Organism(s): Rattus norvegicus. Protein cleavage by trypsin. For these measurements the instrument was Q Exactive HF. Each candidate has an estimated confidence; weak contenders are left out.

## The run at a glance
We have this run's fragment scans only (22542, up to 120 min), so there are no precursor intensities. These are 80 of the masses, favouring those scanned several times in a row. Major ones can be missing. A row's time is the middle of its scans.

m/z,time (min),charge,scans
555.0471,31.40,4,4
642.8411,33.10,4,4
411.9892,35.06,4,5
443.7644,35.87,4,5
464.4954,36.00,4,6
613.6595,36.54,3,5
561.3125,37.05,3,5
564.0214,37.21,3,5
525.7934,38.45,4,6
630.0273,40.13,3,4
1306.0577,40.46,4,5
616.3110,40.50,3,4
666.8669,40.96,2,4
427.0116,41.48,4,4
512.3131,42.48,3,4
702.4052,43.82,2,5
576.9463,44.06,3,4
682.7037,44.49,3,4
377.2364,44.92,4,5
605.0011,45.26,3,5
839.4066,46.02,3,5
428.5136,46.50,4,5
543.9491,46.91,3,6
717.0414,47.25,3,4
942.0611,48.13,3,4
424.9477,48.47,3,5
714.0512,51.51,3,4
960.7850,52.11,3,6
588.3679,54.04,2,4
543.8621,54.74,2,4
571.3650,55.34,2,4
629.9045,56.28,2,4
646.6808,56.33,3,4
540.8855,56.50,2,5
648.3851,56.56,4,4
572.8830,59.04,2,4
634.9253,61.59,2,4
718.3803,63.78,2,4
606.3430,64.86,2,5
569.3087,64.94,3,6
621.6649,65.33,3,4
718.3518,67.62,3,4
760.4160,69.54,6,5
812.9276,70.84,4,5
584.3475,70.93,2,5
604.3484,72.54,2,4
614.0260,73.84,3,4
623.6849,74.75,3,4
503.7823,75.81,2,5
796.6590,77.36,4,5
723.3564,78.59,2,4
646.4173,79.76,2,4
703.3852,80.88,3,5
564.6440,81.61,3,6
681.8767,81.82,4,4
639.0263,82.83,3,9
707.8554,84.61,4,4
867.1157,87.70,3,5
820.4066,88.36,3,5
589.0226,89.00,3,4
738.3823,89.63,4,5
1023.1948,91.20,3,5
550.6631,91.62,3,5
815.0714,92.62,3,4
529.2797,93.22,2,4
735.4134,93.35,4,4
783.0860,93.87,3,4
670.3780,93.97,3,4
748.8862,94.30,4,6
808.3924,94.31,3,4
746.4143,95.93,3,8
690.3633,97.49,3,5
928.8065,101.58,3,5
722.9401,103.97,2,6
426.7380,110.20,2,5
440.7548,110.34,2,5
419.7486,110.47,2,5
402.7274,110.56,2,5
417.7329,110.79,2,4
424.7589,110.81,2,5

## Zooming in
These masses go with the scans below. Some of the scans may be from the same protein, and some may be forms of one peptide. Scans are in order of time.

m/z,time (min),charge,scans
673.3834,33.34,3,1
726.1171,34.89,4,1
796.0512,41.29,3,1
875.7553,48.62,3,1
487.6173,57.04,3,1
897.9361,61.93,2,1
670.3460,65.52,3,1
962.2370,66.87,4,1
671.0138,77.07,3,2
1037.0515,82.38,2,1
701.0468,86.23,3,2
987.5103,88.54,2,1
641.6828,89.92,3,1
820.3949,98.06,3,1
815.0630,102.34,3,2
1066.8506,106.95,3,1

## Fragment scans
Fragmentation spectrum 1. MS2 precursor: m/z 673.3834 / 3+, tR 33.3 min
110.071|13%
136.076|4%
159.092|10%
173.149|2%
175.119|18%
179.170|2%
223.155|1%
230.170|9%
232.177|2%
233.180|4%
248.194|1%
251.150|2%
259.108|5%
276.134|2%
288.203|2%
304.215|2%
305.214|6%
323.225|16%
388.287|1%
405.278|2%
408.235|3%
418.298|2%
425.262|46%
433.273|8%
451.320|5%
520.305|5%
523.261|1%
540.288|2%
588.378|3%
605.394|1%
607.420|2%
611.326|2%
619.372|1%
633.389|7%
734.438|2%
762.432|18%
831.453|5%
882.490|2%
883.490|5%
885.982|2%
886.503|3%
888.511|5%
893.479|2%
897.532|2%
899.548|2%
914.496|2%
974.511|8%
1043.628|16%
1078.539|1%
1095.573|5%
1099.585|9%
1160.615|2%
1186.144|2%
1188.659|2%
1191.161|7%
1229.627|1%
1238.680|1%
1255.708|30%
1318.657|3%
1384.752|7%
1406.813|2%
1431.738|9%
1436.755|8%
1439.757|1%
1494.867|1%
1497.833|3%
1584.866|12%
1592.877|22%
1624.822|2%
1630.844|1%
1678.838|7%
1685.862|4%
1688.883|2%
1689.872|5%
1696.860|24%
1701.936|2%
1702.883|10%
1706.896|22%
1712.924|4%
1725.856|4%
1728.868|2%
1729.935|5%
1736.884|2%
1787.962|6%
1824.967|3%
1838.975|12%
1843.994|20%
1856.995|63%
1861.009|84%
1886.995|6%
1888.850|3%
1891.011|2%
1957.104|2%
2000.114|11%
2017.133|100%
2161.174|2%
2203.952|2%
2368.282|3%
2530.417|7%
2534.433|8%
Ranking:
1. (+304.21)-QSLEPDK(+304.21)ADHIR at M+1	99%
Fragment annotation: H immonium = 110.07, y1 = 175.12, y2 = 288.20, intact tag = 305.21, a1 = 405.28, y3-NH3 = 408.24, y3 = 425.26, b1 = 433.27, b2 = 520.31, y4-NH3 = 523.26, y4 = 540.29, a3 = 605.39, y5 = 611.33, internal DK(+304.21)A = 619.37, b3 = 633.39, a4 = 734.44, b4 = 762.43, internal PDK(+304.21)AD = 831.45, b6 = 974.51, y6 = 1043.63, y8-NH3 = 1238.68, y8 = 1255.71, y9 = 1384.75, b7 = 1406.81, y10 = 1497.83, y11 = 1584.87, b9 = 1592.88, a10 = 1701.94, b10-NH3 = 1712.92, b10 = 1729.94, prec = 2017.13

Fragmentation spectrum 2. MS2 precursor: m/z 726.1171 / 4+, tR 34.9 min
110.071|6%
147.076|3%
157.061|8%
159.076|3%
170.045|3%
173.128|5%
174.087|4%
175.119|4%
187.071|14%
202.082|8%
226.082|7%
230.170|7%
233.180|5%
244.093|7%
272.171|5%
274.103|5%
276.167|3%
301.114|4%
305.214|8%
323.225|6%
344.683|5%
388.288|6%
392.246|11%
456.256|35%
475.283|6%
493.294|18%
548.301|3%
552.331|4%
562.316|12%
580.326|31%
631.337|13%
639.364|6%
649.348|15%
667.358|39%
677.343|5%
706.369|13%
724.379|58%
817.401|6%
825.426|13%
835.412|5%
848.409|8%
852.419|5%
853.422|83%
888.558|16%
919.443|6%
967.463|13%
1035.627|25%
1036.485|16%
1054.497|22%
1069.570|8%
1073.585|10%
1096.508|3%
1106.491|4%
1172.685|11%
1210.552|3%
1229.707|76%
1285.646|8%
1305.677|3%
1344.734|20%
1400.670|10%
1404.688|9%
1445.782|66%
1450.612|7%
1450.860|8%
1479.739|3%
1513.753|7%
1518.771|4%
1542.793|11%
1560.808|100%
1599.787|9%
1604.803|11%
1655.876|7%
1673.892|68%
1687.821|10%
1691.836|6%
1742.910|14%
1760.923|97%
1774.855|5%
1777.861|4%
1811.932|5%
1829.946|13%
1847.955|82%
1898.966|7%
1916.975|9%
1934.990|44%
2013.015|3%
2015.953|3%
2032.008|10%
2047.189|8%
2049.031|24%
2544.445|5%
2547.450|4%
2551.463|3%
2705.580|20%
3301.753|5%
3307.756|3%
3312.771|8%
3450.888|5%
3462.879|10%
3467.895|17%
Ranking:
1. (+304.21)-STSSGENSSSLDTDGHFK(+304.21)PSPR	99%
Fragment annotation: H immonium = 110.07, internal GE-CO = 159.08, internal NS-CO = 174.09, y1 = 175.12, internal GE = 187.07, internal NS = 202.08, internal EN-H2O = 226.08, internal EN = 244.09, y2 = 272.17, internal SGE = 274.10, internal GEN = 301.11, intact tag = 305.21, b1 = 392.25, y4 = 456.26, b2-H2O = 475.28, b2 = 493.29, a3 = 552.33, b3-H2O = 562.32, b3 = 580.33, a4 = 639.36, b4-H2O = 649.35, b4 = 667.36, b5-H2O = 706.37, b5 = 724.38, a6 = 825.43, b6-H2O = 835.41, b6 = 853.42, y5 = 888.56, b7 = 967.46, y6 = 1035.63, b8-H2O = 1036.49, b8 = 1054.50, y7 = 1172.69, b10-H2O = 1210.55, y8 = 1229.71, y9 = 1344.73, y10 = 1445.78, y11-H2O = 1542.79, y11 = 1560.81, y12-H2O = 1655.88, y12 = 1673.89, y13-H2O = 1742.91, y13 = 1760.92, y14-H2O = 1829.95, y14 = 1847.96, y15-H2O = 1916.98, y15 = 1934.99, y16-NH3 = 2032.01, y16 = 2049.03

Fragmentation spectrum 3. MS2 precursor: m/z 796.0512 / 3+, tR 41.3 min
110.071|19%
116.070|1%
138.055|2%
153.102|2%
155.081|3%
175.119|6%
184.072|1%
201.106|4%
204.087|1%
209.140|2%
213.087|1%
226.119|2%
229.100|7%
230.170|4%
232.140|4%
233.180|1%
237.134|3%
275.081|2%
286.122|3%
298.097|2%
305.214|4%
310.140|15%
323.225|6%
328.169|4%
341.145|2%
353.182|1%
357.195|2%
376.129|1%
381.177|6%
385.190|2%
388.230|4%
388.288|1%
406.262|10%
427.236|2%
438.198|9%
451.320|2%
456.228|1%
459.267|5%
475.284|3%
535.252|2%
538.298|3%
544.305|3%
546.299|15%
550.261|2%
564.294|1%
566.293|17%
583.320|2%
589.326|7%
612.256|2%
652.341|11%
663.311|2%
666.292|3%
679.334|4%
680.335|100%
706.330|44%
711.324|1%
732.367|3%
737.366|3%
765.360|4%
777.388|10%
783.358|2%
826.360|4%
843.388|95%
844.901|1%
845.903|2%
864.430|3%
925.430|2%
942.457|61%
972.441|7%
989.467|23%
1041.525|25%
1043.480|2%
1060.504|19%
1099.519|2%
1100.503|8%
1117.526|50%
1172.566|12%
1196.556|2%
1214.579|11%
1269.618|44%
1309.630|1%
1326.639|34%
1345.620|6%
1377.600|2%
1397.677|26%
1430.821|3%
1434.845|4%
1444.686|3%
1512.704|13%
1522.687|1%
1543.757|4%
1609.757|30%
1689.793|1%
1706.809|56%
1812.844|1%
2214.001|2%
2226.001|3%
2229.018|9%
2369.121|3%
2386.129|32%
Ranking:
1. (+304.21)-TC(+57.02)NPPDAGPMVVHC(+57.02)SAGVGR	99%
Fragment annotation: H immonium = 110.07, internal GP = 155.08, y1 = 175.12, internal PM-CO = 201.11, internal VH-CO = 209.14, internal PD = 213.09, internal AGP = 226.12, internal PM = 229.10, y2 = 232.14, internal VH = 237.13, internal C(+57.02)N = 275.08, internal GPM = 286.12, internal HC(+57.02) = 298.10, intact tag = 305.21, internal PPD = 310.14, internal PMV = 328.17, internal PDAG = 341.15, internal C(+57.02)SAG = 376.13, internal PPDA = 381.18, internal GPMV = 385.19, y4 = 388.23, b1 = 406.26, internal PMVV = 427.24, internal PPDAG = 438.20, y5 = 459.27, internal PPDAGP = 535.25, a2 = 538.30, y6 = 546.30, internal PMVVH = 564.29, b2 = 566.29, a3 = 652.34, b3-NH3 = 663.31, b3 = 680.34, y7 = 706.33, b4 = 777.39, y8-NH3 = 826.36, y8 = 843.39, y17-H2O 2+ = 844.90, y9-NH3 = 925.43, y9 = 942.46, b6-NH3 = 972.44, b6 = 989.47, y10 = 1041.53, b7-NH3 = 1043.48, b7 = 1060.50, b8-H2O = 1099.52, b8-NH3 = 1100.50, b8 = 1117.53, y11 = 1172.57, b9 = 1214.58, y12 = 1269.62, y13 = 1326.64, b10 = 1345.62, y14 = 1397.68, b11 = 1444.69, y15 = 1512.70, b12 = 1543.76, y16 = 1609.76, y17-NH3 = 1689.79, y17 = 1706.81, prec = 2386.13

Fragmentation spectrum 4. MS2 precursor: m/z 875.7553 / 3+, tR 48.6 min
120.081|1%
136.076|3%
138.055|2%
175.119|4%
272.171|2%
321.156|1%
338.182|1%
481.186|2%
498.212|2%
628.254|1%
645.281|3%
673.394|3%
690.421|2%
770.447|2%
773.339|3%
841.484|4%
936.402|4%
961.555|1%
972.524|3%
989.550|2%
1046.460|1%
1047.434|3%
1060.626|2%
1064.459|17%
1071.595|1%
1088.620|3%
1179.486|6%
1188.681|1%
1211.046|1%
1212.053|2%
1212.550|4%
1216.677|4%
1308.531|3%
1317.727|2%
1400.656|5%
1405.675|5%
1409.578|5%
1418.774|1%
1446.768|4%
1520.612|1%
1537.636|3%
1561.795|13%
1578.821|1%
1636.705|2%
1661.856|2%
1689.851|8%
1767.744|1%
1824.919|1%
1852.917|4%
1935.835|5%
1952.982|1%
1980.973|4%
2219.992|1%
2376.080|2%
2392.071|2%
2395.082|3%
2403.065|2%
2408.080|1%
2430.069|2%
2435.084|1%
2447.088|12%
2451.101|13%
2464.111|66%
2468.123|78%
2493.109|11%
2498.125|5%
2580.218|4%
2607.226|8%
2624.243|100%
Ranking:
1. (+304.21)-TQRPAMVQTEDQYQFC(+57.02)YR	99%
Fragment annotation: F immonium = 120.08, Y immonium = 136.08, y1 = 175.12, y2-NH3 = 321.16, y2 = 338.18, y3-NH3 = 481.19, y3 = 498.21, y4-NH3 = 628.25, y4 = 645.28, b3-NH3 = 673.39, b3 = 690.42, b4-NH3 = 770.45, y5 = 773.34, b5-NH3 = 841.48, y6 = 936.40, a6 = 961.56, b6-NH3 = 972.52, b6 = 989.55, y7-NH3 = 1047.43, a7 = 1060.63, y7 = 1064.46, b7-NH3 = 1071.60, b7 = 1088.62, y8 = 1179.49, a8 = 1188.68, b8 = 1216.68, y9 = 1308.53, b9 = 1317.73, y10 = 1409.58, a10 = 1418.77, b10 = 1446.77, y11-NH3 = 1520.61, y11 = 1537.64, b11 = 1561.80, y12 = 1636.71, a12 = 1661.86, b12 = 1689.85, y13 = 1767.74, a13 = 1824.92, b13 = 1852.92, y15 = 1935.84, a14 = 1952.98, b14 = 1980.97, y17 = 2219.99

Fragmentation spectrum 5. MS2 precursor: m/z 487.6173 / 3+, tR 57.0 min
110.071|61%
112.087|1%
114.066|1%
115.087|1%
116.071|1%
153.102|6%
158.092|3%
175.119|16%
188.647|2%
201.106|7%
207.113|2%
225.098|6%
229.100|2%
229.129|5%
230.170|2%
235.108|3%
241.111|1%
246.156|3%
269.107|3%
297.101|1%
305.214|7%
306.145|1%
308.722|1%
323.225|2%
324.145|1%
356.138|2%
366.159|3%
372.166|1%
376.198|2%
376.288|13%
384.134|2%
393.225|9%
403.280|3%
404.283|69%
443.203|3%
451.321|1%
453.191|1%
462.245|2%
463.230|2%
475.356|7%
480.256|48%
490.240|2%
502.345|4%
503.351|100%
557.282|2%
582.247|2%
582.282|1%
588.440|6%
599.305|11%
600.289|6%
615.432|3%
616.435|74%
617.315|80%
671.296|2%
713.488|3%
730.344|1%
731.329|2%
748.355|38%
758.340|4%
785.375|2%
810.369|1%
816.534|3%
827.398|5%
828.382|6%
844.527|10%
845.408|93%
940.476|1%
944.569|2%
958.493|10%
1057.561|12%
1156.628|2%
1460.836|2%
Ranking:
1. (+304.21)-VVLPMHSFAR	99%
Fragment annotation: H immonium = 110.07, R-NH3 immonium = 112.09, y1-NH3 = 158.09, y1 = 175.12, internal PM-CO = 201.11, internal SF-CO = 207.11, internal HS = 225.10, internal PM = 229.10, y2-NH3 = 229.13, internal SF = 235.11, internal MH-CO = 241.11, y2 = 246.16, internal MH = 269.11, intact tag = 305.21, internal SFA = 306.15, internal MHS = 356.14, internal PMH = 366.16, internal HSF = 372.17, y3-NH3 = 376.20, a1 = 376.29, y3 = 393.23, b1 = 404.28, internal HSFA = 443.20, internal PMHS = 453.19, y4-H2O = 462.25, y4-NH3 = 463.23, a2 = 475.36, y4 = 480.26, b2 = 503.35, a3 = 588.44, y5-H2O = 599.31, y5-NH3 = 600.29, b3 = 616.44, y5 = 617.32, internal PMHSFA = 671.30, b4 = 713.49, y6-H2O = 730.34, y6-NH3 = 731.33, y6 = 748.36, a5 = 816.53, y7-H2O = 827.40, y7-NH3 = 828.38, b5 = 844.53, y7 = 845.41, y8-H2O = 940.48, y8 = 958.49, y9 = 1057.56, prec = 1460.84

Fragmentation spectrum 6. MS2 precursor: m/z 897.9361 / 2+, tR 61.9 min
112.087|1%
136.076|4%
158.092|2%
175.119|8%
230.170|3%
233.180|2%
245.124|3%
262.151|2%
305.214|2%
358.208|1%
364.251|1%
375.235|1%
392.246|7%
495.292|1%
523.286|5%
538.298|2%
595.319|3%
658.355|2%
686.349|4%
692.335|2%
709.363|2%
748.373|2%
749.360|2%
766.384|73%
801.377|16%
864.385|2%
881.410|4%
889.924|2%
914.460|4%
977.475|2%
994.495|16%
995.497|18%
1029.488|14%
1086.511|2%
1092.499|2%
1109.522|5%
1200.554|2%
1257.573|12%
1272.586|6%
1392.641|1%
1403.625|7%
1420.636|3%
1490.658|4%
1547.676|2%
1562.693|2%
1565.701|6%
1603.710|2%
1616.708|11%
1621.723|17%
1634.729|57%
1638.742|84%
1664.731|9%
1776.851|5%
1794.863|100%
Ranking:
1. (+304.21)-SMYDLDGNGYISR	99%
Fragment annotation: R-NH3 immonium = 112.09, Y immonium = 136.08, y1-NH3 = 158.09, y1 = 175.12, y2-NH3 = 245.12, y2 = 262.15, intact tag = 305.21, y3-NH3 = 358.21, a1 = 364.25, y3 = 375.24, b1 = 392.25, a2 = 495.29, b2 = 523.29, y4 = 538.30, y5 = 595.32, a3 = 658.36, b3 = 686.35, y6-NH3 = 692.34, y6 = 709.36, y7-H2O = 748.37, y7-NH3 = 749.36, y7 = 766.38, b4 = 801.38, y8-NH3 = 864.39, y8 = 881.41, b5 = 914.46, y9-NH3 = 977.48, y9 = 994.50, y9 isotope = 995.50, b6 = 1029.49, b7 = 1086.51, y10-NH3 = 1092.50, y10 = 1109.52, b8 = 1200.55, b9 = 1257.57, y11 = 1272.59, a10 = 1392.64, y12 = 1403.63, b10 = 1420.64, prec = 1794.86

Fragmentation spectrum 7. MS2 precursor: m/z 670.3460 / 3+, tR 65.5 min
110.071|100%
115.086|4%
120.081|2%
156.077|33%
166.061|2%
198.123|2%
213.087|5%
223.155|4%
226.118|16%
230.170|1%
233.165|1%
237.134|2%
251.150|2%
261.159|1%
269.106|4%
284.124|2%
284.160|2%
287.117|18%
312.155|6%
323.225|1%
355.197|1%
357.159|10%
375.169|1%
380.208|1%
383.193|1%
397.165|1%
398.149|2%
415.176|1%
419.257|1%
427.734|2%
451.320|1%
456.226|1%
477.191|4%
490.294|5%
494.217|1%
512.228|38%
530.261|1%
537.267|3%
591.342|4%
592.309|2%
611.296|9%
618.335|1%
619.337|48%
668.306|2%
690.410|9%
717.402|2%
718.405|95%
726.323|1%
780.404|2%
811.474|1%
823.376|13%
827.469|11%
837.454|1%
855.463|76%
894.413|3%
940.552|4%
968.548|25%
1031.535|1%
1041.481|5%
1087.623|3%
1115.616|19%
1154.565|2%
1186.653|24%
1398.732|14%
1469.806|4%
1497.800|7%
Ranking:
1. (+304.21)-GGAEVHIFAPDVPQMH	99%
Fragment annotation: H immonium = 110.07, F immonium = 120.08, y1 = 156.08, internal PQ-CO = 198.12, internal PD = 213.09, internal HI-CO = 223.16, internal PQ = 226.12, internal IF-CO = 233.17, internal VH = 237.13, internal HI = 251.15, internal IF = 261.16, y2-H2O = 269.11, internal APD = 284.12, y2 = 287.12, internal PDV = 312.16, internal PQM = 357.16, internal APDV = 383.19, y3-H2O = 397.17, y3-NH3 = 398.15, y3 = 415.18, b2 = 419.26, internal VPQM = 456.23, b3 = 490.29, y4-H2O = 494.22, y4 = 512.23, internal PDVPQ = 537.27, a4 = 591.34, y5 = 611.30, b4 = 619.34, internal PDVPQM = 668.31, a5 = 690.41, b5 = 718.41, y6 = 726.32, y7 = 823.38, a6 = 827.47, b6-H2O = 837.45, b6 = 855.46, y8 = 894.41, a7 = 940.55, b7 = 968.55, y9 = 1041.48, a8 = 1087.62, b8 = 1115.62, y10 = 1154.57, b9 = 1186.65, b11 = 1398.73, a12 = 1469.81, b12 = 1497.80

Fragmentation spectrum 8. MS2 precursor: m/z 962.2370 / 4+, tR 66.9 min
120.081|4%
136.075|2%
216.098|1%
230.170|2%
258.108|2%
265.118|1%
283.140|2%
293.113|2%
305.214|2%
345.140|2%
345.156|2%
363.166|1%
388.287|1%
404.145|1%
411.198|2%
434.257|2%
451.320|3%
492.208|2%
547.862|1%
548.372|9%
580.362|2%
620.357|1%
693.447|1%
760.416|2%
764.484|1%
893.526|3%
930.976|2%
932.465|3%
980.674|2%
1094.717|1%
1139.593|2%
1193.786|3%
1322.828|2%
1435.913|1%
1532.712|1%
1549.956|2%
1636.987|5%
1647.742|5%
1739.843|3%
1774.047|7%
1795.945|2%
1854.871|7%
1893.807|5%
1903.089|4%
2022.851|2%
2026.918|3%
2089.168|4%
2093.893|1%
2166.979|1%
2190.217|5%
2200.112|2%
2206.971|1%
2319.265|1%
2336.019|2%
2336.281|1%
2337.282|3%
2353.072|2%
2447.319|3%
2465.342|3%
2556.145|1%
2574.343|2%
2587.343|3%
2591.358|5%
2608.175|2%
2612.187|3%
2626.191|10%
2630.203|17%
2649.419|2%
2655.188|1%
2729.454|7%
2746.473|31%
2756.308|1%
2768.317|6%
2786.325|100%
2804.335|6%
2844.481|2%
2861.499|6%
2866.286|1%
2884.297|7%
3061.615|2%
Ranking:
1. FSQEYESIDPGQQFTWEHSNLEVNK(+304.21)PK(+304.21)	99%
Fragment annotation: F immonium = 120.08, Y immonium = 136.08, internal PGQ = 283.14, intact tag = 305.21, internal SQE = 345.14, b3-H2O = 345.16, b3 = 363.17, internal PGQQ = 411.20, y1 = 451.32, b4 = 492.21, y4 2+ = 547.86, y2 = 548.37, y3 = 980.67, y4 = 1094.72, y5 = 1193.79, y6 = 1322.83, y7 = 1435.91, y8 = 1549.96, y9 = 1636.99, y10 = 1774.05, y11 = 1903.09, y12 = 2089.17, y13 = 2190.22, y14-H2O = 2319.27, y14 = 2337.28, y15-H2O = 2447.32, y15 = 2465.34, y18-H2O = 2729.45, y19-H2O = 2844.48

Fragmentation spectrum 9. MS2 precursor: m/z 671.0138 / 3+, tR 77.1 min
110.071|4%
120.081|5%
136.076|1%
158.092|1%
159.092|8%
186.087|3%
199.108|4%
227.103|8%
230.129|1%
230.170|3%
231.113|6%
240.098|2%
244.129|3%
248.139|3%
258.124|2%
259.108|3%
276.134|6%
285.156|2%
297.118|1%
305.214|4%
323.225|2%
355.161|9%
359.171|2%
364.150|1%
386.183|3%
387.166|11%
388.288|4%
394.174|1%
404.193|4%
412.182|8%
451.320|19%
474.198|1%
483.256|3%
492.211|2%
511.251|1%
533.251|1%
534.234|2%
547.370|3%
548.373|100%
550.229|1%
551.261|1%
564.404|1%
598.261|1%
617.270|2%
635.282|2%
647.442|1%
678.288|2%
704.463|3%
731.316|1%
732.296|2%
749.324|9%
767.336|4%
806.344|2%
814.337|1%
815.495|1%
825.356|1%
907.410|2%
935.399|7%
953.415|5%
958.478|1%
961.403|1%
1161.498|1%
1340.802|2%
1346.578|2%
Ranking:
1. QFQFTDWPEQGVPK(+304.21)	99%
Fragment annotation: F immonium = 120.08, internal QG-CO = 158.09, W immonium = 159.09, internal QG = 186.09, internal PE-CO = 199.11, internal PE = 227.10, a2 = 248.14, b2-H2O = 258.12, b2-NH3 = 259.11, b2 = 276.13, internal QGV = 285.16, intact tag = 305.21, internal PEQ = 355.16, internal FTD = 364.15, b3-H2O = 386.18, b3-NH3 = 387.17, b3 = 404.19, internal PEQG = 412.18, y1 = 451.32, internal QFTD = 492.21, internal PEQGV = 511.25, b4-H2O = 533.25, b4-NH3 = 534.23, y2 = 548.37, internal FTDW = 550.23, b4 = 551.26, b5-NH3 = 635.28, y3 = 647.44, y4 = 704.46, b6-H2O = 749.32, b6 = 767.34, y5-NH3 = 815.50, b7-H2O = 935.40, b7 = 953.42, b9-H2O = 1161.50, b11-H2O = 1346.58

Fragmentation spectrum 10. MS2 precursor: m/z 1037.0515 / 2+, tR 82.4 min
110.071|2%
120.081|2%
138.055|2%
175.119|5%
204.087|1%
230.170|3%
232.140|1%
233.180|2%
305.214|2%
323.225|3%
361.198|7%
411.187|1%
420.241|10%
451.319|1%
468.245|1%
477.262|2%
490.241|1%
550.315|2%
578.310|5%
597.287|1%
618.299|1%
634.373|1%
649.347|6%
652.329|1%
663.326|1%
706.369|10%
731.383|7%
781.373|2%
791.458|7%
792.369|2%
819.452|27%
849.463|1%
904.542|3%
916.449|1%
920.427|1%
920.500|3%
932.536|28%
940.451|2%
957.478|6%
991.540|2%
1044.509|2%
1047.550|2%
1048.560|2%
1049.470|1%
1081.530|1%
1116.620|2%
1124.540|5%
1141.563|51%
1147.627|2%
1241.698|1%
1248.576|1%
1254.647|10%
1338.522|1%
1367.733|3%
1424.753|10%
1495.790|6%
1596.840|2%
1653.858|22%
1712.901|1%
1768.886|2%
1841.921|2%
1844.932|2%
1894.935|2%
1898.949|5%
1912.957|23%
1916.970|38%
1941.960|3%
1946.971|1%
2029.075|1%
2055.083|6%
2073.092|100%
Ranking:
1. (+304.21)-N(+0.98)GTAGLIPSPELQEWR	99%
Fragment annotation: y1 = 175.12, intact tag = 305.21, y2 = 361.20, internal PSPE = 411.19, b1 = 420.24, internal PELQ = 468.25, b2 = 477.26, y3 = 490.24, a3 = 550.32, b3 = 578.31, internal PELQE = 597.29, y4 = 618.30, b4 = 649.35, internal PSPELQ = 652.33, b5 = 706.37, y5 = 731.38, a6 = 791.46, b6 = 819.45, a7 = 904.54, b7 = 932.54, y7-NH3 = 940.45, y7 = 957.48, y8 = 1044.51, b9 = 1116.62, y9-NH3 = 1124.54, y9 = 1141.56, y10 = 1254.65, y11 = 1367.73, y12 = 1424.75, y13 = 1495.79, y14 = 1596.84, y15 = 1653.86, b14 = 1712.90, prec = 2073.09

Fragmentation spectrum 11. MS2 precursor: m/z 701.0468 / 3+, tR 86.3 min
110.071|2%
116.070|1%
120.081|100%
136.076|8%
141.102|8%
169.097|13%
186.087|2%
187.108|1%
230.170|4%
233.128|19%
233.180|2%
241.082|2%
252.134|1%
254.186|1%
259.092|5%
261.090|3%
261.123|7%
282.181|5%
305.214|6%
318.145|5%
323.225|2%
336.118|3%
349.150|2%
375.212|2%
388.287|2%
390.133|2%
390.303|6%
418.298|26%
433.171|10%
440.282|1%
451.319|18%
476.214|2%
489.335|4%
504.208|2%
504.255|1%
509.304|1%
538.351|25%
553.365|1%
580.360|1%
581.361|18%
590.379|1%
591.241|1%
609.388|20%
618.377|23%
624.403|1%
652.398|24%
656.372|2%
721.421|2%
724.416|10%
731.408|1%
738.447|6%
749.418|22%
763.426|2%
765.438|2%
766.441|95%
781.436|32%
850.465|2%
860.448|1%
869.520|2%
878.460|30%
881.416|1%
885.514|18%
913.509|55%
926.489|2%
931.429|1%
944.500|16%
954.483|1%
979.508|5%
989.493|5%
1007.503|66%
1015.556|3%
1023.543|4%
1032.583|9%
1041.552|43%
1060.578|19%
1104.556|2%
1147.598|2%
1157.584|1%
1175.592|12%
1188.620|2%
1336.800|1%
Ranking:
1. (+304.21)-IYANFFPYGDASK(+304.21)	99%
Fragment annotation: F immonium = 120.08, Y immonium = 136.08, internal AN = 186.09, internal PY-CO = 233.13, internal PY = 261.12, intact tag = 305.21, internal PYG = 318.15, internal YGD = 336.12, internal YAN = 349.15, a1 = 390.30, b1 = 418.30, internal PYGD = 433.17, y1 = 451.32, internal PYGDA = 504.21, y2 = 538.35, a2 = 553.37, b2 = 581.36, internal PYGDAS = 591.24, y3 = 609.39, a3 = 624.40, b3 = 652.40, y4 = 724.42, a4 = 738.45, b4-NH3 = 749.42, y5-H2O = 763.43, b4 = 766.44, y5 = 781.44, a5 = 885.51, b5 = 913.51, y6-H2O = 926.49, y6 = 944.50, y7-H2O = 1023.54, a6 = 1032.58, y7 = 1041.55, b6 = 1060.58, y8 = 1188.62

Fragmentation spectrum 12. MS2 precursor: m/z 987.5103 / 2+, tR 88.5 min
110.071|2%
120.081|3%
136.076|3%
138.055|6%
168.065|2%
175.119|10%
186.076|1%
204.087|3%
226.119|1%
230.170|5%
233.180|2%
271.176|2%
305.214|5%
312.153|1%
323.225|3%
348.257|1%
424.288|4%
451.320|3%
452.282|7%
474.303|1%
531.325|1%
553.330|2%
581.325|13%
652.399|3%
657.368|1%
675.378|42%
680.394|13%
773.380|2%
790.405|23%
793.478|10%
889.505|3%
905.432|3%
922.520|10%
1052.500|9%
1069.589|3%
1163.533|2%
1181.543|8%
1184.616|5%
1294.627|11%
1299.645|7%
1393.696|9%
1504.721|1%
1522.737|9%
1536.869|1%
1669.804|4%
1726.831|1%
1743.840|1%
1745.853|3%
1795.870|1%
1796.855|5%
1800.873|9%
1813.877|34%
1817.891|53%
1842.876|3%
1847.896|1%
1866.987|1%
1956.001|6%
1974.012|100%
Ranking:
1. (+304.21)-FEVIEFDDGSGSVLR	99%
Fragment annotation: F immonium = 120.08, y1 = 175.12, y2-NH3 = 271.18, intact tag = 305.21, a1 = 424.29, b1 = 452.28, y4 = 474.30, y5 = 531.33, a2 = 553.33, b2 = 581.33, a3 = 652.40, y7-H2O = 657.37, y7 = 675.38, b3 = 680.39, y8-NH3 = 773.38, y8 = 790.41, b4 = 793.48, y9 = 905.43, b5 = 922.52, y10 = 1052.50, b6 = 1069.59, y11-H2O = 1163.53, y11 = 1181.54, b7 = 1184.62, y12 = 1294.63, b8 = 1299.65, y13 = 1393.70, y14-H2O = 1504.72, y14 = 1522.74, prec = 1974.01

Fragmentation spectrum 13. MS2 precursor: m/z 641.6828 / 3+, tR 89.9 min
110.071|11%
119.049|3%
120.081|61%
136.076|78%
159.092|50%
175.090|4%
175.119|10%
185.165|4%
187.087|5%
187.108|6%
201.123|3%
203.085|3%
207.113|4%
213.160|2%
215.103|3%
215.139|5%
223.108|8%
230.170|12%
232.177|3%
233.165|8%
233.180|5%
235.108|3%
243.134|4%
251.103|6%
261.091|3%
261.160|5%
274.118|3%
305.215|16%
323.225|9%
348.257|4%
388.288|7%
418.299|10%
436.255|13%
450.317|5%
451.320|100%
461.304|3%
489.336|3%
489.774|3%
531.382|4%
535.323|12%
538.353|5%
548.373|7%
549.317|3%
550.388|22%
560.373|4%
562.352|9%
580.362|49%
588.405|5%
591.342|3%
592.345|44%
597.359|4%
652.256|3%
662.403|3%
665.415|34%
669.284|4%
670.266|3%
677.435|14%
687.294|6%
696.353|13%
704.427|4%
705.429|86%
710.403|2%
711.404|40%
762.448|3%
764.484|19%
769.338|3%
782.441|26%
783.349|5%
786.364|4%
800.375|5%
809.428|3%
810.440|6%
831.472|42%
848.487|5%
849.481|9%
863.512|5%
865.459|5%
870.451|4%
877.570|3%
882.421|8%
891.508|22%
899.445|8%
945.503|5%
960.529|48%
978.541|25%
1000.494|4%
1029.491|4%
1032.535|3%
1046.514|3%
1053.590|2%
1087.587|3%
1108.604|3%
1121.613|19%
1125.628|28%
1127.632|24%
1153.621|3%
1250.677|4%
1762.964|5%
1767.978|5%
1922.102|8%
Ranking:
1. (+304.21)-MVGLWSYAMEK(+304.21)	99%
Fragment annotation: Y immonium = 136.08, W immonium = 159.09, internal AM-CO = 175.09, internal AM = 203.09, internal YA-CO = 207.11, internal SY-CO = 223.11, internal YA = 235.11, internal SY = 251.10, internal ME = 261.09, internal WS = 274.12, intact tag = 305.22, b1 = 436.26, y1 = 451.32, b2 = 535.32, y2-H2O = 562.35, y2 = 580.36, b3 = 592.35, a4 = 677.44, b4 = 705.43, y3 = 711.40, y4 = 782.44, a5 = 863.51, b5 = 891.51, y5 = 945.50, b6-H2O = 960.53, b6 = 978.54, y6 = 1032.54

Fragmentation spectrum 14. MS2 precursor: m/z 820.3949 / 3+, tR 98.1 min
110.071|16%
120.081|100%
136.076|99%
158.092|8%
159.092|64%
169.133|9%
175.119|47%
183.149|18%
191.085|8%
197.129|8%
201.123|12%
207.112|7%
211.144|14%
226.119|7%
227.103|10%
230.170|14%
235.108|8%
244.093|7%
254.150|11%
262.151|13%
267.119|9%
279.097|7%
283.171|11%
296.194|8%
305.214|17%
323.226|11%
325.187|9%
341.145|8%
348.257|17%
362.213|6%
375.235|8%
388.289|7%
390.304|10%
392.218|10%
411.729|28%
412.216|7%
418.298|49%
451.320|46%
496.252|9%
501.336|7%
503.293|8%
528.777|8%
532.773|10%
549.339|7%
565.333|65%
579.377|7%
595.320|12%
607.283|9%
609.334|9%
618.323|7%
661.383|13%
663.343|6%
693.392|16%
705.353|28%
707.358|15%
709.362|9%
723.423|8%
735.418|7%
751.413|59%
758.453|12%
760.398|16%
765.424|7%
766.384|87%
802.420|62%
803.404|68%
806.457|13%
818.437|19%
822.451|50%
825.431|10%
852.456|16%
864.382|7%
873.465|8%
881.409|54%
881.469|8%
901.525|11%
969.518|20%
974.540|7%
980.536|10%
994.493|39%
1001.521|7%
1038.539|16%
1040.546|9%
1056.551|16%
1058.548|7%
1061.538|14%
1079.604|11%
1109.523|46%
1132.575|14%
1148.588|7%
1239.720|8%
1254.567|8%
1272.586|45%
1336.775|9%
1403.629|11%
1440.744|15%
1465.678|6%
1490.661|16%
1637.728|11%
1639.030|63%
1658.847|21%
Relative to scan 6, the neutral mass is about 664.31 Da heavier. The peaks in common include that scan's y5, y6, y7, y8, y9, y10, y11 and y12. Shifted by that mass: that scan's b1 to 1056.55 (b6 here), b4 to 1465.68 (b9 here).
Ranking:
1. (+304.21)-LM(+15.99)WAFSMYDLDGNGYISR	99%
Fragment annotation: F immonium = 120.08, Y immonium = 136.08, y1-NH3 = 158.09, W immonium = 159.09, y1 = 175.12, internal IS = 201.12, internal FS-CO = 207.11, internal FS = 235.11, y2 = 262.15, internal YD = 279.10, intact tag = 305.21, y3 = 375.24, a1 = 390.30, b1 = 418.30, b2-CH4SO = 501.34, b2 = 565.33, y5 = 595.32, y6 = 709.36, a3 = 723.42, b3 = 751.41, b4-CH4SO = 758.45, y7 = 766.38, b4 = 822.45, y8-NH3 = 864.38, y8 = 881.41, b5 = 969.52, y9 = 994.49, b6-H2O = 1038.54, b6 = 1056.55, y10 = 1109.52, y11-H2O = 1254.57, y11 = 1272.59, y12 = 1403.63, b9 = 1465.68, y13 = 1490.66, y14 = 1637.73

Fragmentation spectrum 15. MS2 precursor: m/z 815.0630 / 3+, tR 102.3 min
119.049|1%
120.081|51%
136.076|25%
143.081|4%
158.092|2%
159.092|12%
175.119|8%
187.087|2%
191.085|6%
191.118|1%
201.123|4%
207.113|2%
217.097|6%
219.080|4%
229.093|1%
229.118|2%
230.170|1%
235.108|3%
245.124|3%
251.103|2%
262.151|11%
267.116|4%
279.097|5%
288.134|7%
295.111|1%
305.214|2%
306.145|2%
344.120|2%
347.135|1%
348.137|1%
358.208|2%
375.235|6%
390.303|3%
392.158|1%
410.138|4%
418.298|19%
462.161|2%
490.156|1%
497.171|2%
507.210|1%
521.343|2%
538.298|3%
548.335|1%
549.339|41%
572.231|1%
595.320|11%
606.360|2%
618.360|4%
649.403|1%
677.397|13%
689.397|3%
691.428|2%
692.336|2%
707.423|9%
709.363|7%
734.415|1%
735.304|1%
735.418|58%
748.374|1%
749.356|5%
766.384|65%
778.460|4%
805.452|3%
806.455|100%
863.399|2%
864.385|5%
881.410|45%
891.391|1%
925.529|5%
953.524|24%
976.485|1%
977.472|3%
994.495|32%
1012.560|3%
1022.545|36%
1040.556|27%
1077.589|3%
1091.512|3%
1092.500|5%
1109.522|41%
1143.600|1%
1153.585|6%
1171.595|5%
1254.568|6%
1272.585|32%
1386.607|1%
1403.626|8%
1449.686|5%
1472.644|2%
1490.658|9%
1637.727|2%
Relative to scan 14, this peptide measures about 16.00 Da lighter. Shared peaks include that scan's y7, y8, y9, y10, y11, y12, y13 and y14. Shifted by that mass: scan 14's b2 to 549.34, b3 to 735.42, b4 to 806.46, b5 to 953.52, b6 to 1040.56.
Ranking:
1. (+304.21)-LMWAFSMYDLDGNGYISR	99%
Fragment annotation: F immonium = 120.08, Y immonium = 136.08, y1-NH3 = 158.09, W immonium = 159.09, y1 = 175.12, internal SM-CO = 191.09, internal IS = 201.12, internal FS-CO = 207.11, internal FS-H2O = 217.10, internal SM = 219.08, internal GNG = 229.09, internal DL = 229.12, internal FS = 235.11, y2-NH3 = 245.12, internal YD-CO = 251.10, y2 = 262.15, internal MY-CO = 267.12, internal YD = 279.10, internal AFS-H2O = 288.13, internal MY = 295.11, intact tag = 305.21, internal AFS = 306.15, internal DGNG = 344.12, y3-NH3 = 358.21, y3 = 375.24, a1 = 390.30, internal GNGY = 392.16, internal MYD = 410.14, b1 = 418.30, internal SMYD = 497.17, internal YDLD = 507.21, a2 = 521.34, y4 = 538.30, b2 = 549.34, y5 = 595.32, y6-NH3 = 692.34, a3 = 707.42, y6 = 709.36, b3 = 735.42, y7-H2O = 748.37, y7-NH3 = 749.36, y7 = 766.38, a4 = 778.46, b4 = 806.46, y8-H2O = 863.40, y8-NH3 = 864.39, y8 = 881.41, a5 = 925.53, b5 = 953.52, y9-H2O = 976.49, y9-NH3 = 977.47, y9 = 994.50, a6 = 1012.56, b6-H2O = 1022.55, b6 = 1040.56, y10-H2O = 1091.51, y10-NH3 = 1092.50, y10 = 1109.52, a7 = 1143.60, b7-H2O = 1153.59, b7 = 1171.60, y11-H2O = 1254.57, y11 = 1272.59, y12-NH3 = 1386.61, y12 = 1403.63, b9 = 1449.69, y13-H2O = 1472.64, y13 = 1490.66, y14 = 1637.73

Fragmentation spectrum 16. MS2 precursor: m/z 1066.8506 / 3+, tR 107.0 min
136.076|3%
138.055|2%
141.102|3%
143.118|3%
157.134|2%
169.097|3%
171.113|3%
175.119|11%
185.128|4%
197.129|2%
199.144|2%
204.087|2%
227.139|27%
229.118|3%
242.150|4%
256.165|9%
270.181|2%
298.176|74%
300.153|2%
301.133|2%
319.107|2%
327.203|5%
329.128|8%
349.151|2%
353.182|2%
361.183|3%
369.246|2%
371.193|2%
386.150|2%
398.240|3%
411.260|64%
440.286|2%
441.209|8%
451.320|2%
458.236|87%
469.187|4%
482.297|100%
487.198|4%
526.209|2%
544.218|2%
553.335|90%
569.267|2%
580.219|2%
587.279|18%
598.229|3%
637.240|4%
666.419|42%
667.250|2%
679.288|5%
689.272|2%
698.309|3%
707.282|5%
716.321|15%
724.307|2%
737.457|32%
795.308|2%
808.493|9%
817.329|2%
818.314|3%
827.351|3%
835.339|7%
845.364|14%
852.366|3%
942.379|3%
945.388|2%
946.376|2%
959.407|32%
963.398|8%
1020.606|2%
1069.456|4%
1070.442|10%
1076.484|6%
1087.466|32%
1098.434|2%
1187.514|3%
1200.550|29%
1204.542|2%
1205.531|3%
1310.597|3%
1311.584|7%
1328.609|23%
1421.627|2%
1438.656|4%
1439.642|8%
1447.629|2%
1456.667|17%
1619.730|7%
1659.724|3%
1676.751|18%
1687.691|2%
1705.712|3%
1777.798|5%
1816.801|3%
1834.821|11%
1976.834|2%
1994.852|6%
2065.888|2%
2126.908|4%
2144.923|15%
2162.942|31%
Ranking:
1. (+42.01)-ALALAALAAVEPAC(+57.02)GTGYQQLQNEEEPGER	99%
Fragment annotation: Y immonium = 136.08, internal PA-CO = 141.10, internal AV-CO = 143.12, internal LA-CO = 157.13, internal PA = 169.10, internal AV = 171.11, y1 = 175.12, internal LA = 185.13, a2 = 199.14, b2 = 227.14, internal VE = 229.12, internal QL = 242.15, internal ALA = 256.17, a3 = 270.18, b3 = 298.18, internal AVE = 300.15, internal C(+57.02)GT = 319.11, internal ALAA = 327.20, internal PAC(+57.02) = 329.13, internal GYQ = 349.15, y3 = 361.18, internal AAVE = 371.19, internal PAC(+57.02)G = 386.15, b4 = 411.26, y4-NH3 = 441.21, y4 = 458.24, b5 = 482.30, internal PAC(+57.02)GT = 487.20, internal PAC(+57.02)GTG = 544.22, b6 = 553.34, y5-H2O = 569.27, y5 = 587.28, b7 = 666.42, y6-H2O = 698.31, y6 = 716.32, b8 = 737.46, b9 = 808.49, y7-H2O = 827.35, y7 = 845.36, y8-NH3 = 942.38, y8 = 959.41, y9-H2O = 1069.46, y9-NH3 = 1070.44, y9 = 1087.47, y21-NH3 2+ = 1187.51, y10 = 1200.55, y11-H2O = 1310.60, y11-NH3 = 1311.58, y11 = 1328.61, y12-H2O = 1438.66, y12-NH3 = 1439.64, y12 = 1456.67, y13 = 1619.73, y14-NH3 = 1659.72, y14 = 1676.75, y15 = 1777.80, y16-H2O = 1816.80, y16 = 1834.82, y17-H2O = 1976.83, y17 = 1994.85, y18 = 2065.89, y19-H2O = 2144.92, y19 = 2162.94

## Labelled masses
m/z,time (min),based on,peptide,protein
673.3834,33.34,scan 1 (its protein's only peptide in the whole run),(+304.21)-QSLEPDK(+304.21)ADHIR at M+1,Map9 (rests on one peptide)
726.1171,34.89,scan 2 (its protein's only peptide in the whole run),(+304.21)-STSSGENSSSLDTDGHFK(+304.21)PSPR,Map9 (rests on one peptide)
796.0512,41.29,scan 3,(+304.21)-TC(+57.02)NPPDAGPMVVHC(+57.02)SAGVGR,Ptprd
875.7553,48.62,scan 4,(+304.21)-TQRPAMVQTEDQYQFC(+57.02)YR,Ptprd
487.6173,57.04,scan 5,(+304.21)-VVLPMHSFAR,Trappc10
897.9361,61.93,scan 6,(+304.21)-SMYDLDGNGYISR,Hpca (or a close relative)
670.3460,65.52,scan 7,(+304.21)-GGAEVHIFAPDVPQMH,"ES1 protein homolog, mitochondrial (P56571)"
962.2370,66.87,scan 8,FSQEYESIDPGQQFTWEHSNLEVNK(+304.21)PK(+304.21),Ptprd
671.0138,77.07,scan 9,QFQFTDWPEQGVPK(+304.21),Ptprd
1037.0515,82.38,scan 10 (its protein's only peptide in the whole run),(+304.21)-N(+0.98)GTAGLIPSPELQEWR,Cask (rests on one peptide)
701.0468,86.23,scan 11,(+304.21)-IYANFFPYGDASK(+304.21),Hpca (or a close relative)
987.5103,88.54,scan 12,(+304.21)-FEVIEFDDGSGSVLR,Ptprd
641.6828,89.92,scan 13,(+304.21)-MVGLWSYAMEK(+304.21),Trappc10
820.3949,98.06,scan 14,(+304.21)-LM(+15.99)WAFSMYDLDGNGYISR,Hpca
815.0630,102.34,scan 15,(+304.21)-LMWAFSMYDLDGNGYISR,Hpca
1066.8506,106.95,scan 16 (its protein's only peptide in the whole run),(+42.01)-ALALAALAAVEPAC(+57.02)GTGYQQLQNEEEPGER,Ndfip1 (rests on one peptide)

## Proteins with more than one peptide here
- Scans 1 and 2: 2 peptides of Microtubule-associated protein 9 (Map9, D3ZAG3). These scans cover residues 158-179 and 413-424 of its 646 residues.
- Scans 3, 4, 8, 9 and 12: 5 peptides of protein-tyrosine-phosphatase (Ptprd, A0ABK0LD14). These scans cover residues 76-90, 1374-1400, 1557-1576, 1819-1832 and 1898-1915 of its 1929 residues.
- Scans 5 and 13: 2 peptides of Trafficking protein particle complex subunit 10 (Trappc10, F1MAQ4). These scans cover residues 385-395 and 578-587 of its 1259 residues.
- Scans 6, 11, 14 and 15: 3 peptides of Neuron-specific calcium-binding protein hippocalcin (Hpca, P84076). These scans cover residues 51-63 and 101-118 of its 193 residues. 2 of the peptides could also come from a close relative.